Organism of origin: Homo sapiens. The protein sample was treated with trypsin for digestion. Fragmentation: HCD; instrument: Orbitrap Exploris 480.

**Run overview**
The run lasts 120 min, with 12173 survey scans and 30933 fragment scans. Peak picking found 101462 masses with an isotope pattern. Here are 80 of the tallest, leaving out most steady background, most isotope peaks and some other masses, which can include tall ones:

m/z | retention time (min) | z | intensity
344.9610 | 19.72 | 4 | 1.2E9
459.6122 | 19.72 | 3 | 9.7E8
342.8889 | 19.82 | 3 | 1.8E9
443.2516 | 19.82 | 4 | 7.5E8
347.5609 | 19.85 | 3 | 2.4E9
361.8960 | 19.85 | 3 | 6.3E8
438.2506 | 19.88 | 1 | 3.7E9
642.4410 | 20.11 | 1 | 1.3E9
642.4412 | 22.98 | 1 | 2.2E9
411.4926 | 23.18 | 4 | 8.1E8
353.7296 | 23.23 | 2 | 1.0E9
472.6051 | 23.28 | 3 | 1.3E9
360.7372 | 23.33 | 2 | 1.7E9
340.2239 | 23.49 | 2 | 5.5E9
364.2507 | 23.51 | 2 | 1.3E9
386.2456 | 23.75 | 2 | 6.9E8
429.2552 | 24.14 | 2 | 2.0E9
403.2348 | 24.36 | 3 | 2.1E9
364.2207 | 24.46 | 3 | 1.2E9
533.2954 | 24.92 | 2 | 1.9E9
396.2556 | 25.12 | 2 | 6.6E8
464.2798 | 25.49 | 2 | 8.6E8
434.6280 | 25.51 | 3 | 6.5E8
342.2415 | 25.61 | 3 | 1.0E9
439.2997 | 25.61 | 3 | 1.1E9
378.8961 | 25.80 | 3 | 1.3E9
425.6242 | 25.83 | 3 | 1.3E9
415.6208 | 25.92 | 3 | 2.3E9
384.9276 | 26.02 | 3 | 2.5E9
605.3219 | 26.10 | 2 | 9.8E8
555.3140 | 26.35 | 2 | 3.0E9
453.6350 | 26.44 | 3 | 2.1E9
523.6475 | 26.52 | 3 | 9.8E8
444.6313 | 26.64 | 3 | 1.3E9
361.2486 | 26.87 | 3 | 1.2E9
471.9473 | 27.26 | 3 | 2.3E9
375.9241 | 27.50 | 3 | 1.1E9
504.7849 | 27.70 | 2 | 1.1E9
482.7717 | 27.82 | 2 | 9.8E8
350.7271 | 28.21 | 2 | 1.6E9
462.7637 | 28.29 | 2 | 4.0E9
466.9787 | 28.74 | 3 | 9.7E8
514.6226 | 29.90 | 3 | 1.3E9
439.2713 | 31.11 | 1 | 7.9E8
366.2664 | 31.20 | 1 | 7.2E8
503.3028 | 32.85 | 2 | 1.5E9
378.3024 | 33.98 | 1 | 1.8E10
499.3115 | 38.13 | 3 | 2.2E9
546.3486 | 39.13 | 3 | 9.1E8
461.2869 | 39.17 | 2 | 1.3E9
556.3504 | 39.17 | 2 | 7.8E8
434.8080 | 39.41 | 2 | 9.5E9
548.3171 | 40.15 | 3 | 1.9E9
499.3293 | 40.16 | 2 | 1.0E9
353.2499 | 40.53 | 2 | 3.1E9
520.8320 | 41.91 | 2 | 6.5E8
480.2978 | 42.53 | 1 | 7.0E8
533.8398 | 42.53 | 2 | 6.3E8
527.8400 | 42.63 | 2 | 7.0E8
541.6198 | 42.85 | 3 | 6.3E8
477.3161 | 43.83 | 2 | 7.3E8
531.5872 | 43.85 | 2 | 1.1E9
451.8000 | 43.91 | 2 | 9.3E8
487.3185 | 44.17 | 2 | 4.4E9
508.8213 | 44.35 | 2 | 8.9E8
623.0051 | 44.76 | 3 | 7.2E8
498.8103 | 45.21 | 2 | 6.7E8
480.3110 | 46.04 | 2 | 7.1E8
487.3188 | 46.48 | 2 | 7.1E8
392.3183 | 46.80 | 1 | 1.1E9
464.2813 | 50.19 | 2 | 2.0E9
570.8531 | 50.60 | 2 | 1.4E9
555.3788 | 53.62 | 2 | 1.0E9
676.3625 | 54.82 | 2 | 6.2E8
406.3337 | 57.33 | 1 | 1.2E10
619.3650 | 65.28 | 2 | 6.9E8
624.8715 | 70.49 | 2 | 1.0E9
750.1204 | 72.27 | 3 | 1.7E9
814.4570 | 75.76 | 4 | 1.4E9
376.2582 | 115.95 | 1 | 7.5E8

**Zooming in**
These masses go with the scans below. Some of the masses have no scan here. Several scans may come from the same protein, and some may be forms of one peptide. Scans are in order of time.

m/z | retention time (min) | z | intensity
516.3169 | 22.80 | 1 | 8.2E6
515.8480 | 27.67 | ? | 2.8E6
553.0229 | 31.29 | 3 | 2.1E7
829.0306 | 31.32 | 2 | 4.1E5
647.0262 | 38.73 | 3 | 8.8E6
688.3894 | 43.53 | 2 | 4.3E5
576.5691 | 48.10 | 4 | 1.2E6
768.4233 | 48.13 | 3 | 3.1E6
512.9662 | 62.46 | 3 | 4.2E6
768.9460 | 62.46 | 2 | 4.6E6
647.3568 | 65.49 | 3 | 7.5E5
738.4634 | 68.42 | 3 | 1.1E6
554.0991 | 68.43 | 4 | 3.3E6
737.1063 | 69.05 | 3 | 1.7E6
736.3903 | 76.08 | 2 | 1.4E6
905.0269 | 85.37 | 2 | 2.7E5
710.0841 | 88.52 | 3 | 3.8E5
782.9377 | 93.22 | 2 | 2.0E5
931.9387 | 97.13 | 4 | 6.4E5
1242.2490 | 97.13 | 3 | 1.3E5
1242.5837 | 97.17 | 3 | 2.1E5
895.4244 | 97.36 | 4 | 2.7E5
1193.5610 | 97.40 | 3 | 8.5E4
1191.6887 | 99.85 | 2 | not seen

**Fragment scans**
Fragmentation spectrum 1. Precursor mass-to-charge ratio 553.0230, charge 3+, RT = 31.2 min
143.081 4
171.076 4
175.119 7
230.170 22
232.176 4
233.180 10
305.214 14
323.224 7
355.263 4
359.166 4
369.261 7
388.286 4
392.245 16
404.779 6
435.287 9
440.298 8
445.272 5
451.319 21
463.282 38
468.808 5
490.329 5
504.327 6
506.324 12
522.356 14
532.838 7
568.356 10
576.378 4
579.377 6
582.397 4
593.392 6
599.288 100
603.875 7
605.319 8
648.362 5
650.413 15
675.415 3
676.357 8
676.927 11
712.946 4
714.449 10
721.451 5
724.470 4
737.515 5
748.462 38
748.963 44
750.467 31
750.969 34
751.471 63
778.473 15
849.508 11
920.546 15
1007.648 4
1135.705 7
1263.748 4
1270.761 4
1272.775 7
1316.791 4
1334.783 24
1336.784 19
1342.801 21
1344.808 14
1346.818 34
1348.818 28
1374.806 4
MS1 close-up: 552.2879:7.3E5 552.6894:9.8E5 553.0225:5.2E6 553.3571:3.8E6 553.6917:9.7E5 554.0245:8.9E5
Ions assigned:
451.319	y(1) +K(+304.21)
522.356	y(2) +A
593.392	y(3) +A
650.413	y(4) +G
721.451	y(5) +A
778.473	y(6) +G
849.508	y(7) +A
920.546	y(8) +A
737.515	b(1) +(+304.21)-K(+304.21)
369.261	b(1)²⁺
404.779	b(2)²⁺ +A
440.298	b(3)²⁺ +A
468.808	b(4)²⁺ +G
1007.648	b(5) +A
504.327	b(5)²⁺
532.838	b(6)²⁺ +G
1135.705	b(7) +A
568.356	b(7)²⁺
603.875	b(8)²⁺ +A
305.214	intact tag
Call: (+304.21)-K(+304.21)AAGAGAAK(+304.21)
Match confidence: 99%
Other candidates: nothing close
From: Histone H1.5 (H1-5, P16401)

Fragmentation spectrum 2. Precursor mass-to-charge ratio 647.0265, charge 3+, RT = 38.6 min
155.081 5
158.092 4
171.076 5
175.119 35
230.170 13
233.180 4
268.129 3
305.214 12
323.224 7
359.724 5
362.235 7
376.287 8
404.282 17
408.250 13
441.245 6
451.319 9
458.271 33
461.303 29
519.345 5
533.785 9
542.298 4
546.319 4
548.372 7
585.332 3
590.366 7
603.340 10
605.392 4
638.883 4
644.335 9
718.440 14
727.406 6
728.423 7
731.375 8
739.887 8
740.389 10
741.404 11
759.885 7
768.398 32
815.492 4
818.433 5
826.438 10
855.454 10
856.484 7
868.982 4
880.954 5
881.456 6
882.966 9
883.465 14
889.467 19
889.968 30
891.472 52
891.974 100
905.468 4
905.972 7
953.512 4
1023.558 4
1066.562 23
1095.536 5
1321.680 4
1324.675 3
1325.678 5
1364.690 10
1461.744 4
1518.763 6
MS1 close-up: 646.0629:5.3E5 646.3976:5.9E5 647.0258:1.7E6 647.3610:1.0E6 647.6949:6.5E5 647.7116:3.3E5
Ions assigned:
175.119	y(1) +R
458.271	y(4) +P(+15.99)GI
644.335	y(6) +GE
542.298	y(10)²⁺
739.887	y(14)²⁺
768.398	y(15)²⁺ +G
404.282	b(1) +(+304.21)-V
461.303	b(2) +G
728.423	b(5) +PP(+15.99)G
856.484	b(6) +Q
741.404	b(12)²⁺
826.438	b(14)²⁺ +P(+15.99)G
158.092	y(1)-NH3
441.245	y(4)-NH3
953.512	y(9)-NH3
1066.562	y(10)-NH3
533.785	y(10)-NH3²⁺
1364.690	y(13)-NH3
1461.744	y(14)-NH3
731.375	y(14)-NH3²⁺
1518.763	y(15)-NH3
759.885	y(15)-NH3²⁺
376.287	a(1)
155.081	internal GP
171.076	internal P(+15.99)G
268.129	internal GPP(+15.99)
305.214	intact tag
740.389	y(14)²⁺ M+1
Call: (+304.21)-VGPP(+15.99)GQP(+15.99)GLRGEP(+15.99)GIR
Match confidence: 75%
Other candidates: something else (25%)
From: Collagen alpha-2(VIII) chain (COL8A2, P25067), if the peptide is right

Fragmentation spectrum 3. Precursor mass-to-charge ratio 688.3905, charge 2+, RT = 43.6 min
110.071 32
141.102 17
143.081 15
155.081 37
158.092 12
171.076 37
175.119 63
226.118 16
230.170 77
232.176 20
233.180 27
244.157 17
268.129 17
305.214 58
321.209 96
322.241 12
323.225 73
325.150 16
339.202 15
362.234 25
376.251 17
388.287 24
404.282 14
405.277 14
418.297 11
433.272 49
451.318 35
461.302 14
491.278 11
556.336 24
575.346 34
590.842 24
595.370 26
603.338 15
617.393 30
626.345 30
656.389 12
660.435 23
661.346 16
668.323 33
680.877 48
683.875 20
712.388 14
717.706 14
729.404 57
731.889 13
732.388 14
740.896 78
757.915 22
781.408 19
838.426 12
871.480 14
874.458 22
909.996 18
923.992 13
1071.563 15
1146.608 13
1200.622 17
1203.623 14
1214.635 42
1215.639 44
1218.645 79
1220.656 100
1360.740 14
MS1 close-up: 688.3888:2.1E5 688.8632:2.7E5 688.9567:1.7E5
Ions assigned:
451.318	y(1) +K(+304.21)
595.370	y(3) +GS
871.480	y(5) +M(+31.99)I
376.251	b(1) +(+304.21)-A
668.323	b(3) +EM(+31.99)
781.408	b(4) +I
838.426	b(5) +G
305.214	intact tag
Call: (+304.21)-AEM(+31.99)IGSK(+304.21)
Match confidence: 40%
Other candidates: something else (60%)
From: IgGFc-binding protein (FCGBP, Q9Y6R7), if the peptide is right

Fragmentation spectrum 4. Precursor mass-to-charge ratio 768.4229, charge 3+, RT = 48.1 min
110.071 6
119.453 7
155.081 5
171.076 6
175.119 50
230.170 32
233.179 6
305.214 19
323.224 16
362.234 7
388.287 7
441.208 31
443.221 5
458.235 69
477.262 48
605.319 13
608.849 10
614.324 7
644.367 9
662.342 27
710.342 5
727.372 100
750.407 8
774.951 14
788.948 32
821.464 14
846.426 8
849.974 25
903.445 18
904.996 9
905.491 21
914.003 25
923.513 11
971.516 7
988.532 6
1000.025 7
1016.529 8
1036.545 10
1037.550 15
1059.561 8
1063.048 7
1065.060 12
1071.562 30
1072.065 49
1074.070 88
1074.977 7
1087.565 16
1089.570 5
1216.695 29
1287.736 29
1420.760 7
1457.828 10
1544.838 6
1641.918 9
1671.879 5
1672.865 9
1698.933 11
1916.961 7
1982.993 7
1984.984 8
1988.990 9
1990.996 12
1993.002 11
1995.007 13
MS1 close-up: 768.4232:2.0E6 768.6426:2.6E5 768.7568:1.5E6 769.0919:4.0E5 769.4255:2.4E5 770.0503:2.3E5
Ions assigned:
175.119	y(1) +R
458.235	y(4) +PGE
614.324	y(6) +GV
727.372	y(7) +P(+15.99)
1216.695	y(9) +GK(+304.21)
608.849	y(9)²⁺
1287.736	y(10) +A
644.367	y(10)²⁺
1457.828	y(12) +GL
1641.918	y(14) +PS
821.464	y(14)²⁺
1698.933	y(15) +G
849.974	y(15)²⁺
914.003	y(16)²⁺ +Q
971.516	y(17)²⁺ +D
362.234	b(1) +(+304.21)-G
477.262	b(2) +D
605.319	b(3) +Q
662.342	b(4) +G
846.426	b(6) +PS
903.445	b(7) +G
1016.529	b(8) +L
1087.565	b(9) +A
788.948	b(11)²⁺ +GK(+304.21)
923.513	b(14)²⁺ +P(+15.99)GV
441.208	y(4)-NH3
710.342	y(7)-NH3
904.996	y(16)-H2O²⁺
905.491	y(16)-NH3²⁺
988.532	a(8)
155.081	internal GP
171.076	internal P(+15.99)G
305.214	intact tag
Call: (+304.21)-GDQGPSGLAGK(+304.21)P(+15.99)GVPGER
Match confidence: 90%
Other candidates: nothing close
From: Collagen alpha-2(VIII) chain (COL8A2, P25067)

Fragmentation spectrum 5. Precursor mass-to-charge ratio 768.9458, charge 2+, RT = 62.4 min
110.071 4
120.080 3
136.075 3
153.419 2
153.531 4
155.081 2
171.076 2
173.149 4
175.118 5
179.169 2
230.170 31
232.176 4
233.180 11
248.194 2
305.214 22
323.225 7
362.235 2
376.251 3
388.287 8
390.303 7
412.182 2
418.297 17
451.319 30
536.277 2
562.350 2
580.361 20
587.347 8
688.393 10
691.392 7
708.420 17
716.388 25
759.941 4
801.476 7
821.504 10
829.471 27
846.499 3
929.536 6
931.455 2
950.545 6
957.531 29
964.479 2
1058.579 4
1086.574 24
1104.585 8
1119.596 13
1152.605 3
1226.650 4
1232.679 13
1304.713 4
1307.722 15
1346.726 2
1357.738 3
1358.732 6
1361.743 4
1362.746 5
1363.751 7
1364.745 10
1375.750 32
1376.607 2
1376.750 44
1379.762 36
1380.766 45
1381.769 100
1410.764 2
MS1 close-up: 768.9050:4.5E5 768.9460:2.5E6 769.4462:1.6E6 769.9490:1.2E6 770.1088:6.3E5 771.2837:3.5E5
Ions assigned:
451.319	y(1) +K(+304.21)
580.361	y(2) +E
708.420	y(3) +Q
821.504	y(4) +L
950.545	y(5) +E
362.235	b(1) +(+304.21)-G
587.347	b(3) +PQ
716.388	b(4) +E
829.471	b(5) +L
957.531	b(6) +Q
1086.574	b(7) +E
562.350	y(2)-H2O
691.392	y(3)-NH3
688.393	a(4)
801.476	a(5)
929.536	a(6)
1058.579	a(7)
759.941	precursor-H2O²⁺
305.214	intact tag
Call: (+304.21)-GPQELQEK(+304.21)
Match confidence: 99%
Other candidates: nothing close
From: EMILIN-2 (EMILIN2, Q9BXX0)

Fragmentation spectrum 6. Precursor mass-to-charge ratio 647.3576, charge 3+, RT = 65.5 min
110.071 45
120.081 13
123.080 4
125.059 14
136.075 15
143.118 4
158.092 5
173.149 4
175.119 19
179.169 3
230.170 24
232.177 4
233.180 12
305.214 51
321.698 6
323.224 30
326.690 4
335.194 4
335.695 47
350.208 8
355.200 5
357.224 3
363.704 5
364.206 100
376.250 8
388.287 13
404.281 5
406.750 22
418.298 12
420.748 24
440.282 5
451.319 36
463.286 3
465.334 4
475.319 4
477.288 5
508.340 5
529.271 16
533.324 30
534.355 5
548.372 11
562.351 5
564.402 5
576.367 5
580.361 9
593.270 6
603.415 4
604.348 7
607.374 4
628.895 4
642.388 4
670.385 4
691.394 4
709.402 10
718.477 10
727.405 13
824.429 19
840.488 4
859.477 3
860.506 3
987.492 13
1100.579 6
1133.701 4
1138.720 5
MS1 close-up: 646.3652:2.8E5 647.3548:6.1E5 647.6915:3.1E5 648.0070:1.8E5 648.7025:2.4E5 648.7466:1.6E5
Ions assigned:
451.319	y(1) +K(+304.21)
580.361	y(2) +E
709.402	y(3) +E
824.429	y(4) +D
987.492	y(5) +Y
1100.579	y(6) +L
418.298	b(1) +(+304.21)-I
533.324	b(2) +N(+0.98)
670.385	b(3) +H
335.695	b(3)²⁺
727.405	b(4) +G
364.206	b(4)²⁺
840.488	b(5) +I
420.748	b(5)²⁺
477.288	b(6)²⁺ +L
562.351	y(2)-H2O
691.394	y(3)-H2O
326.690	b(3)-H2O²⁺
642.388	a(3)
110.071	imm H
136.075	imm Y
305.214	intact tag
Call: (+304.21)-IN(+0.98)HGILYDEEK(+304.21)
Match confidence: 99%
Other candidates: nothing close
From: Complement factor H-related protein 2 (CFHR2, P36980) (or a close relative)

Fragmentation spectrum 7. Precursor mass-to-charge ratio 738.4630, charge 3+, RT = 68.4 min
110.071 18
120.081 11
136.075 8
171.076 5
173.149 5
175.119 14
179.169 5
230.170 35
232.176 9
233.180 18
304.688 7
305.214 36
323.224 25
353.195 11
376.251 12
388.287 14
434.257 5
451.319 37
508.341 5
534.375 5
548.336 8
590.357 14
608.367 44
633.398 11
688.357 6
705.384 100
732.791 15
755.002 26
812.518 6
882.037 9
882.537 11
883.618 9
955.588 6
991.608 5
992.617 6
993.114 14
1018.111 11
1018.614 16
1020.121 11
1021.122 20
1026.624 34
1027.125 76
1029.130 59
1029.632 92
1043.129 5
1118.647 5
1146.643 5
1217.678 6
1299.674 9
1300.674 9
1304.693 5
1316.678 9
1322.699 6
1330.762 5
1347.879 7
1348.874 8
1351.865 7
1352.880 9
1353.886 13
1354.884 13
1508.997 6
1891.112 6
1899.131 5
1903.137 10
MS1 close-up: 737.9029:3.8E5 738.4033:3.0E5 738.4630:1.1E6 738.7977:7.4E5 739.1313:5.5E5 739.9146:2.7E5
Ions assigned:
451.319	y(1) +K(+304.21)
883.618	y(2) +K(+304.21)
534.375	y(4)²⁺ +AL
1508.997	y(9)
755.002	y(9)²⁺
812.518	y(10)²⁺ +N(+0.98)
434.257	b(1) +(+304.21)-E
590.357	b(2) +R
705.384	b(3) +N(+0.98)
353.195	b(3)²⁺
1146.643	b(8)
1217.678	b(9) +A
1330.762	b(10) +L
882.037	b(11)²⁺ +K(+304.21)
688.357	b(3)-NH3
1118.647	a(8)
732.791	precursor-NH3³⁺
305.214	intact tag
882.537	b(11)²⁺ M+1
Call: (+304.21)-ERN(+0.98)GLSLAALK(+304.21)K(+304.21)
Match confidence: 99%
Other candidates: nothing close
From: Histone H1.5 (H1-5, P16401)

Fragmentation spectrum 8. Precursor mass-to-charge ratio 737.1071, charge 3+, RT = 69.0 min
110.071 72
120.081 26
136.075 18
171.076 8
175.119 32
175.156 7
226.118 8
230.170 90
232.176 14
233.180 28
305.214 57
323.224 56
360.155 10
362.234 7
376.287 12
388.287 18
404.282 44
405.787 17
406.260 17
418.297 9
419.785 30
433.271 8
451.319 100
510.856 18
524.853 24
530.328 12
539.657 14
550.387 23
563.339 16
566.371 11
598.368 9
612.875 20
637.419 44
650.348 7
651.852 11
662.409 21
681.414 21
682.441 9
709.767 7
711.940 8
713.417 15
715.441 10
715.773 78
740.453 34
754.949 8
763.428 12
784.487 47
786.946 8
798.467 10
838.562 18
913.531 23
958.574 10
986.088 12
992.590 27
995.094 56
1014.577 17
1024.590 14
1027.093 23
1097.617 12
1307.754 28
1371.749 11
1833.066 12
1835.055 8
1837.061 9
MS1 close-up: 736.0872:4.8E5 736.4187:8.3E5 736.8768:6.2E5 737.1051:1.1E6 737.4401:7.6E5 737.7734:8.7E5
Ions assigned:
451.319	y(1) +K(+304.21)
550.387	y(2) +V
637.419	y(3) +S
784.487	y(4) +F
913.531	y(5) +E
1014.577	y(6) +T
1371.749	y(9) +PLM(+15.99)
406.260	b(1) +(+304.21)-T
838.562	b(2) +K(+304.21)
419.785	b(2)²⁺
524.853	b(4)²⁺ +PL
598.368	b(5)²⁺ +M(+15.99)
713.417	b(7)²⁺ +TE
786.946	b(8)²⁺ +F
1097.617	y(7)-CH4SO
1307.754	y(9)-CH4SO
715.773	precursor-CH4SO³⁺
120.081	imm F
305.214	intact tag
Call: (+304.21)-TK(+304.21)PLM(+15.99)TEFSVK(+304.21)
Match confidence: 99%
Other candidates: nothing close
From: Inter-alpha-trypsin inhibitor heavy chain H5 (ITIH5, Q86UX2)

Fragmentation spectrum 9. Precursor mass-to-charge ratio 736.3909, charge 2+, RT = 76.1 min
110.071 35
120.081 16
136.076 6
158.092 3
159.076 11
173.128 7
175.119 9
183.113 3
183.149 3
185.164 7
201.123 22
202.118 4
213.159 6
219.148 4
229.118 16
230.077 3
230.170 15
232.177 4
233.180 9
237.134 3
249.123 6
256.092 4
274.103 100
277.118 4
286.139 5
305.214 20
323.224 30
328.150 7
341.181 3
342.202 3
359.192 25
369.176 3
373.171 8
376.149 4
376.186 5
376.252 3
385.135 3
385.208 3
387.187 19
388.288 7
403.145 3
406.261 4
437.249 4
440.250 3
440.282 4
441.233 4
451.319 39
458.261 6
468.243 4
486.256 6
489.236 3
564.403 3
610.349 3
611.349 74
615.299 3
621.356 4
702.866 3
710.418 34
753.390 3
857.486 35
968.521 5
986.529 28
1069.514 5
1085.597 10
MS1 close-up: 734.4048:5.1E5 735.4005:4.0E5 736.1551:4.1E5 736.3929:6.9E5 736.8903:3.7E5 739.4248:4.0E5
Ions assigned:
451.319	y(1) +K(+304.21)
611.349	y(2) +C(+57.02)
710.418	y(3) +V
857.486	y(4) +F
986.529	y(5) +E
1085.597	y(6) +V
159.076	b(2) +TG
274.103	b(3) +D
387.187	b(4) +I
486.256	b(5) +V
615.299	b(6) +E
968.521	y(5)-H2O
256.092	b(3)-H2O
369.176	b(4)-H2O
468.243	b(5)-H2O
359.192	a(4)
458.261	a(5)
185.164	internal IV-CO
201.123	internal DI-CO
213.159	internal IV
229.118	internal DI
249.123	internal EF-CO
277.118	internal EF
286.139	internal GDI
342.202	internal IVE
376.186	internal VEF
385.208	internal GDIV
120.081	imm F
305.214	intact tag
Call: TGDIVEFVC(+57.02)K(+304.21)
Match confidence: 99%
Other candidates: nothing close
From: Complement factor H-related protein 2 (CFHR2, P36980)

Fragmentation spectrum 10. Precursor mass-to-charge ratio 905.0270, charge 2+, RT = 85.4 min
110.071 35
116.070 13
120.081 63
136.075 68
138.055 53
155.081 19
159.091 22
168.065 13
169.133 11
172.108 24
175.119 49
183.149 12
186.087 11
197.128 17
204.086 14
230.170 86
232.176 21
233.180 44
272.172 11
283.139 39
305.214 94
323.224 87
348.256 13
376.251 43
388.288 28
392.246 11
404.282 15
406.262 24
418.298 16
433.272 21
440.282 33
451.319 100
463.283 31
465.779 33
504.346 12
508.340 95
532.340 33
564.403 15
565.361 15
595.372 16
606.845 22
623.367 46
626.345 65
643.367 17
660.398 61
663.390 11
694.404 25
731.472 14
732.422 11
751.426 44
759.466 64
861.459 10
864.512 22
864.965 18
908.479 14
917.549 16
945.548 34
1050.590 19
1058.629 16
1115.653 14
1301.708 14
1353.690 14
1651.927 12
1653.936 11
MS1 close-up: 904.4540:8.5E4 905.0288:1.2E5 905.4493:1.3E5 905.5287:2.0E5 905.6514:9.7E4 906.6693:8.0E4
Ions assigned:
451.319	y(1) +K(+304.21)
508.340	y(2) +G
623.367	y(3) +N(+0.98)
694.404	y(4) +A
751.426	y(5) +G
864.512	y(6) +L
1050.590	y(7) +W
376.251	b(1) +(+304.21)-A
433.272	b(2) +G
532.340	b(3) +V
660.398	b(4) +Q
759.466	b(5) +V
945.548	b(6) +W
1058.629	b(7) +L
1115.653	b(8) +G
1301.708	b(10) +AN(+0.98)
643.367	b(4)-NH3
348.256	a(1)
504.346	a(3)
731.472	a(5)
917.549	a(6)
159.091	imm W
305.214	intact tag
Call: (+304.21)-AGVQVWLGAN(+0.98)GK(+304.21)
Match confidence: 99%
Other candidates: nothing close
From: IgGFc-binding protein (FCGBP, Q9Y6R7)

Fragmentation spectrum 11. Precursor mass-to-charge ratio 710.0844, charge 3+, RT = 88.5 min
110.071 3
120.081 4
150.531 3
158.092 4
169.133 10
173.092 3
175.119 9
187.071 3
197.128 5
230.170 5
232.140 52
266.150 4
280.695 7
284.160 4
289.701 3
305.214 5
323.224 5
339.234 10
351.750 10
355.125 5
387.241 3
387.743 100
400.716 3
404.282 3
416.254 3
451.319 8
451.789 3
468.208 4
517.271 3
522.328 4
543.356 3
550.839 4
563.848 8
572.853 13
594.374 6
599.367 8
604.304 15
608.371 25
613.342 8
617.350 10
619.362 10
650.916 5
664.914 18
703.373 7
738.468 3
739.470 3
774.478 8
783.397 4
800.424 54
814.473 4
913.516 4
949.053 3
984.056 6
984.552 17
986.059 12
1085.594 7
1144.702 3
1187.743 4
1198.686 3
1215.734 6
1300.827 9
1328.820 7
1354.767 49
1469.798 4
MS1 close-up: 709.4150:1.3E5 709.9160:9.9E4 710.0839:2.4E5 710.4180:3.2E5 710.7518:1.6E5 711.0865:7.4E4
Ions assigned:
175.119	y(1) +R
232.140	y(2) +G
517.271	y(5) +VAD
604.304	y(6) +S
703.373	y(7) +V
800.424	y(8) +P
400.716	y(8)²⁺
913.516	y(9) +L
984.552	y(10) +A
1085.594	y(11) +T
1198.686	y(12) +L
1354.767	y(14) +GV
1469.798	y(15) +N(+0.98)
404.282	b(1) +(+304.21)-V
280.695	b(2)²⁺ +R
774.478	b(4) +VN(+0.98)
387.743	b(4)²⁺
416.254	b(5)²⁺ +G
522.328	b(7)²⁺ +VL
1144.702	b(8) +T
572.853	b(8)²⁺
1215.734	b(9) +A
608.371	b(9)²⁺
1328.820	b(10) +L
664.914	b(10)²⁺
949.053	b(16)²⁺
158.092	y(1)-NH3
783.397	y(8)-NH3
543.356	b(2)-NH3
814.473	b(5)-NH3
563.848	b(8)-H2O²⁺
599.367	b(9)-H2O²⁺
1187.743	a(9)
1300.827	a(10)
169.133	internal PV-CO
173.092	internal TA
187.071	internal AD
197.128	internal PV
266.150	internal PVS-H2O
284.160	internal PVS
305.214	intact tag
Call: (+304.21)-VRVN(+0.98)GVLTALPVSVADGR
Match confidence: 99%
Other candidates: nothing close
From: IgGFc-binding protein (FCGBP, Q9Y6R7)

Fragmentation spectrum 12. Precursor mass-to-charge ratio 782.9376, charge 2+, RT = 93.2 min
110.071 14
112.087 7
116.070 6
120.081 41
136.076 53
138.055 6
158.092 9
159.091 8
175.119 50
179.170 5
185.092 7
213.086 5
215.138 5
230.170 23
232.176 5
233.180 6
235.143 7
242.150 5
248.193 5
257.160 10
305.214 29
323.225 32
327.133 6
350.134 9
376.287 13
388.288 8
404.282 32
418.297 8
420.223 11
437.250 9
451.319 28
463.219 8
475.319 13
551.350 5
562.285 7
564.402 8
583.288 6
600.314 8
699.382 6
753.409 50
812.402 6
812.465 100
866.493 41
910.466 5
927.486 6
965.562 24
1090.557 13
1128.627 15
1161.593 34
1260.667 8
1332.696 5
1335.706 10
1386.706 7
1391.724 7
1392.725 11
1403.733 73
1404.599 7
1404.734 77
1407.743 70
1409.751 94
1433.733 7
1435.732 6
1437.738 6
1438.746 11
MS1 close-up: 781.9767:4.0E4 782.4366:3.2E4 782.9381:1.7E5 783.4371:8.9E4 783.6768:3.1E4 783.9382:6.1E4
Ions assigned:
175.119	y(1) +R
437.250	y(3) +YV
600.314	y(4) +Y
699.382	y(5) +V
812.465	y(6) +L
927.486	y(7) +D
1090.557	y(8) +Y
1161.593	y(9) +A
404.282	b(1) +(+304.21)-V
475.319	b(2) +A
753.409	b(4) +YD
866.493	b(5) +L
965.562	b(6) +V
1128.627	b(7) +Y
158.092	y(1)-NH3
257.160	y(2)-NH3
420.223	y(3)-NH3
583.288	y(4)-NH3
910.466	y(7)-NH3
376.287	a(1)
327.133	internal YY
350.134	internal AYD
463.219	internal AYDL
112.087	imm R-NH3
136.076	imm Y
305.214	intact tag
Call: (+304.21)-VAYDLVYYVR
Match confidence: 99%
Other candidates: nothing close
From: IgGFc-binding protein (FCGBP, Q9Y6R7)

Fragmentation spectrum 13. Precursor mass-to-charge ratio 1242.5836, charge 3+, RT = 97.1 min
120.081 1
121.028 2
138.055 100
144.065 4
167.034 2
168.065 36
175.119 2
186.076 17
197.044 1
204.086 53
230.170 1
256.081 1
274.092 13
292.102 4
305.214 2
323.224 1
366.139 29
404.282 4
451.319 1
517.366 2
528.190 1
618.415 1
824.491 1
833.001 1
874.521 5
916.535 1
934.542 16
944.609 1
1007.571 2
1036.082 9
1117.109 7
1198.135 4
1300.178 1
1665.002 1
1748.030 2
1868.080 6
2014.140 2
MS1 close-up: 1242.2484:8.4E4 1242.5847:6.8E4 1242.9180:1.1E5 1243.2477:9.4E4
Ions assigned:
175.119	y(1) +R
404.282	b(1) +(+304.21)-V
517.366	b(2) +I
618.415	b(3) +T
944.609	b(6) +VQV
138.055	HexNAc fragment
144.065	HexNAc fragment
168.065	HexNAc-2H2O
186.076	HexNAc-H2O
204.086	HexNAc
274.092	NeuAc-H2O
292.102	NeuAc
366.139	HexHexNAc
528.190	Hex2HexNAc
833.001	Y0²⁺
934.542	Y1²⁺
1007.571	Y1+Fuc²⁺
1036.082	Y2²⁺
1117.109	Y3²⁺
1198.135	Y4²⁺
1665.002	Y0
1868.080	Y1
2014.140	Y1+Fuc
120.081	imm F
305.214	intact tag
Call: (+304.21)-VITVQVAN(+2059.73)FTLR isolated at M+1
Match confidence: 90%
Other candidates: nothing close
From: IgGFc-binding protein (FCGBP, Q9Y6R7)

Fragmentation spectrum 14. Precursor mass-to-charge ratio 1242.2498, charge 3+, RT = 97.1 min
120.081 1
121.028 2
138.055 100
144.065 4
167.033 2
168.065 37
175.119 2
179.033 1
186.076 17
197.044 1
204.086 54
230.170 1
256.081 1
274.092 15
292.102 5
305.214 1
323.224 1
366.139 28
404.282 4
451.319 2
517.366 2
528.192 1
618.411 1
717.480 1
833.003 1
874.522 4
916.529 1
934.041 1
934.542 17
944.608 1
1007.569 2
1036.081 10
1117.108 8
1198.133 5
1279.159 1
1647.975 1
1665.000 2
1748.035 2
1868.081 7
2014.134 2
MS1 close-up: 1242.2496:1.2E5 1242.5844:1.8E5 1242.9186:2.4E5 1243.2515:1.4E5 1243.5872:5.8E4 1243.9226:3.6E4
Ions assigned:
175.119	y(1) +R
404.282	b(1) +(+304.21)-V
517.366	b(2) +I
618.411	b(3) +T
717.480	b(4) +V
944.608	b(6) +QV
138.055	HexNAc fragment
144.065	HexNAc fragment
168.065	HexNAc-2H2O
186.076	HexNAc-H2O
204.086	HexNAc
274.092	NeuAc-H2O
292.102	NeuAc
366.139	HexHexNAc
528.192	Hex2HexNAc
833.003	Y0²⁺
934.542	Y1²⁺
1007.569	Y1+Fuc²⁺
1036.081	Y2²⁺
1117.108	Y3²⁺
1198.133	Y4²⁺
1279.159	Y5²⁺
1665.000	Y0
1868.081	Y1
2014.134	Y1+Fuc
120.081	imm F
305.214	intact tag
Call: (+304.21)-VITVQVAN(+2059.73)FTLR
Match confidence: 90%
Other candidates: nothing close
From: IgGFc-binding protein (FCGBP, Q9Y6R7)

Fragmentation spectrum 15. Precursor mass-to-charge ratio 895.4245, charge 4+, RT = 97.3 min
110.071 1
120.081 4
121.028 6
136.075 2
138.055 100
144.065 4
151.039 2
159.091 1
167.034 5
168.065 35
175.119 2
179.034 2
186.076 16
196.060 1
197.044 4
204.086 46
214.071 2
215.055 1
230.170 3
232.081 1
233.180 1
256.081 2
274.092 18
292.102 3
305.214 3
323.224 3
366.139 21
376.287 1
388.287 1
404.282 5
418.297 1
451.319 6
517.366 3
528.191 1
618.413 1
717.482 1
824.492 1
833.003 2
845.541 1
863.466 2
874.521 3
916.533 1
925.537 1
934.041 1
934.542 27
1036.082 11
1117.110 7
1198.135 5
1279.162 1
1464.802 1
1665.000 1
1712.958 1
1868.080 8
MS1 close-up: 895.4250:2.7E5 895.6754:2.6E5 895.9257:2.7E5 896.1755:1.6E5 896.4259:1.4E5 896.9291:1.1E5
Ions assigned:
175.119	y(1) +R
404.282	b(1) +(+304.21)-V
517.366	b(2) +I
618.413	b(3) +T
717.482	b(4) +V
845.541	b(5) +Q
376.287	a(1)
138.055	HexNAc fragment
144.065	HexNAc fragment
168.065	HexNAc-2H2O
186.076	HexNAc-H2O
204.086	HexNAc
274.092	NeuAc-H2O
292.102	NeuAc
366.139	HexHexNAc
528.191	Hex2HexNAc
833.003	Y0²⁺
934.542	Y1²⁺
1036.082	Y2²⁺
1117.110	Y3²⁺
1198.135	Y4²⁺
1279.162	Y5²⁺
1665.000	Y0
1868.080	Y1
120.081	imm F
305.214	intact tag
Call: (+304.21)-VITVQVAN(+1913.68)FTLR
Match confidence: 90%
Other candidates: nothing close
From: IgGFc-binding protein (FCGBP, Q9Y6R7)

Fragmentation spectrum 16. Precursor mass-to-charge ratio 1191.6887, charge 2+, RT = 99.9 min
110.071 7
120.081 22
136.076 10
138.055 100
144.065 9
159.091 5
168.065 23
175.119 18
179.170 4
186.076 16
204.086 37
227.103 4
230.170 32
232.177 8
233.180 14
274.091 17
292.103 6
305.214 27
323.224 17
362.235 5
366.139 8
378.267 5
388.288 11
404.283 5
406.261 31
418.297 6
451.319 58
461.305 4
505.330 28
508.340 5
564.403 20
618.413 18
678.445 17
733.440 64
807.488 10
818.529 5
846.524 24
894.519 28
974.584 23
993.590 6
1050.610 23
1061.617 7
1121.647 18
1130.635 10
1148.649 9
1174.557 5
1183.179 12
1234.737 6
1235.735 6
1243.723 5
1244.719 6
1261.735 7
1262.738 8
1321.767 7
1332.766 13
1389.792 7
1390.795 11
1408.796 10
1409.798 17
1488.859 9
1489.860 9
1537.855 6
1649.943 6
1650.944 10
Ions assigned:
451.319	y(1) +K(+304.21)
564.403	y(2) +L
678.445	y(3) +N
807.488	y(4) +E
894.519	y(5) +S
993.590	y(6) +V
1050.610	y(7) +G
1121.647	y(8) +A
1234.737	y(9) +L
1321.767	y(10) +S
1408.796	y(11) +S
1649.943	y(13) +LQ
406.261	b(1) +(+304.21)-T
505.330	b(2) +V
618.413	b(3) +L
733.440	b(4) +D
846.524	b(5) +L
974.584	b(6) +Q
1061.617	b(7) +S
1148.649	b(8) +S
1261.735	b(9) +L
1332.766	b(10) +A
1389.792	b(11) +G
1488.859	b(12) +V
1390.795	y(11)-H2O
1130.635	b(8)-H2O
1243.723	b(9)-H2O
378.267	a(1)
818.529	a(5)
1183.179	precursor-NH3²⁺
305.214	intact tag
1235.735	y(9) M+1
1244.719	b(9)-H2O M+1
1262.738	b(9) M+1
1489.860	b(12) M+1
1650.944	y(13) M+1
Call: (+304.21)-TVLDLQSSLAGVSENLK(+304.21)
Match confidence: 99%
Other candidates: nothing close
From: EMILIN-2 (EMILIN2, Q9BXX0)

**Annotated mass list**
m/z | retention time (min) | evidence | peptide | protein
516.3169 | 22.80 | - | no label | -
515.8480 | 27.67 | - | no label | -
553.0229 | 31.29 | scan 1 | (+304.21)-K(+304.21)AAGAGAAK(+304.21) | H1-5
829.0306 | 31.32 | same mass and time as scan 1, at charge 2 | (+304.21)-K(+304.21)AAGAGAAK(+304.21) | H1-5
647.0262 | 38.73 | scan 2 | (+304.21)-VGPP(+15.99)GQP(+15.99)GLRGEP(+15.99)GIR (uncertain) | COL8A2, if the peptide is right
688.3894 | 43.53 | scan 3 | (+304.21)-AEM(+31.99)IGSK(+304.21) (only a guess) | FCGBP, if the peptide is right
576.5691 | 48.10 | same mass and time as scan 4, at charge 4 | (+304.21)-GDQGPSGLAGK(+304.21)P(+15.99)GVPGER | COL8A2
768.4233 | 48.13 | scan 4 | (+304.21)-GDQGPSGLAGK(+304.21)P(+15.99)GVPGER | COL8A2
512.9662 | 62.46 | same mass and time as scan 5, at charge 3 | (+304.21)-GPQELQEK(+304.21) | EMILIN2
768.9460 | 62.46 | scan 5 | (+304.21)-GPQELQEK(+304.21) | EMILIN2
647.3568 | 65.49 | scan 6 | (+304.21)-IN(+0.98)HGILYDEEK(+304.21) | CFHR2 (or a close relative)
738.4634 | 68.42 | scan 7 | (+304.21)-ERN(+0.98)GLSLAALK(+304.21)K(+304.21) | H1-5
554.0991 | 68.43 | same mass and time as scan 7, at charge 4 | (+304.21)-ERN(+0.98)GLSLAALK(+304.21)K(+304.21) | H1-5
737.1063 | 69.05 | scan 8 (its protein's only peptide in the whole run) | (+304.21)-TK(+304.21)PLM(+15.99)TEFSVK(+304.21) | ITIH5 (rests on one peptide)
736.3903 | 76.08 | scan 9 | TGDIVEFVC(+57.02)K(+304.21) | CFHR2
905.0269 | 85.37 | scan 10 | (+304.21)-AGVQVWLGAN(+0.98)GK(+304.21) | FCGBP
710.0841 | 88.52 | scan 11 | (+304.21)-VRVN(+0.98)GVLTALPVSVADGR | FCGBP
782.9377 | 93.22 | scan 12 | (+304.21)-VAYDLVYYVR | FCGBP
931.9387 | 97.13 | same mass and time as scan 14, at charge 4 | (+304.21)-VITVQVAN(+2059.73)FTLR | FCGBP
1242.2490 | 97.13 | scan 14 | (+304.21)-VITVQVAN(+2059.73)FTLR | FCGBP
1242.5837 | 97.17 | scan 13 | (+304.21)-VITVQVAN(+2059.73)FTLR isolated at M+1 | FCGBP
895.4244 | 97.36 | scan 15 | (+304.21)-VITVQVAN(+1913.68)FTLR | FCGBP
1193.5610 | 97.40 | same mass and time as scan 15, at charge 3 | (+304.21)-VITVQVAN(+1913.68)FTLR | FCGBP
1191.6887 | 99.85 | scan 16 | (+304.21)-TVLDLQSSLAGVSENLK(+304.21) | EMILIN2

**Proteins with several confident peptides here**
- Scans 1 and 7: 2 peptides of Histone H1.5 (H1-5, P16401). These scans cover residues 27-35 and 56-67 of its 226 residues.
- Scans 5 and 16: 2 peptides of EMILIN-2 (EMILIN2, Q9BXX0). These scans cover residues 175-182 and 197-213 of its 1053 residues.
- Scans 6 and 9: 2 peptides of Complement factor H-related protein 2 (CFHR2, P36980). These scans cover residues 28-38 and 233-242 of its 270 residues. 1 of the peptides could also come from a close relative.
- Scans 10, 11, 12, 13, 14 and 15: 4 peptides of IgGFc-binding protein (FCGBP, Q9Y6R7). These scans cover residues 1310-1321, 1366-1375, 1754-1771 and 5344-5355 of its 5405 residues. Scan 3 may belong here too.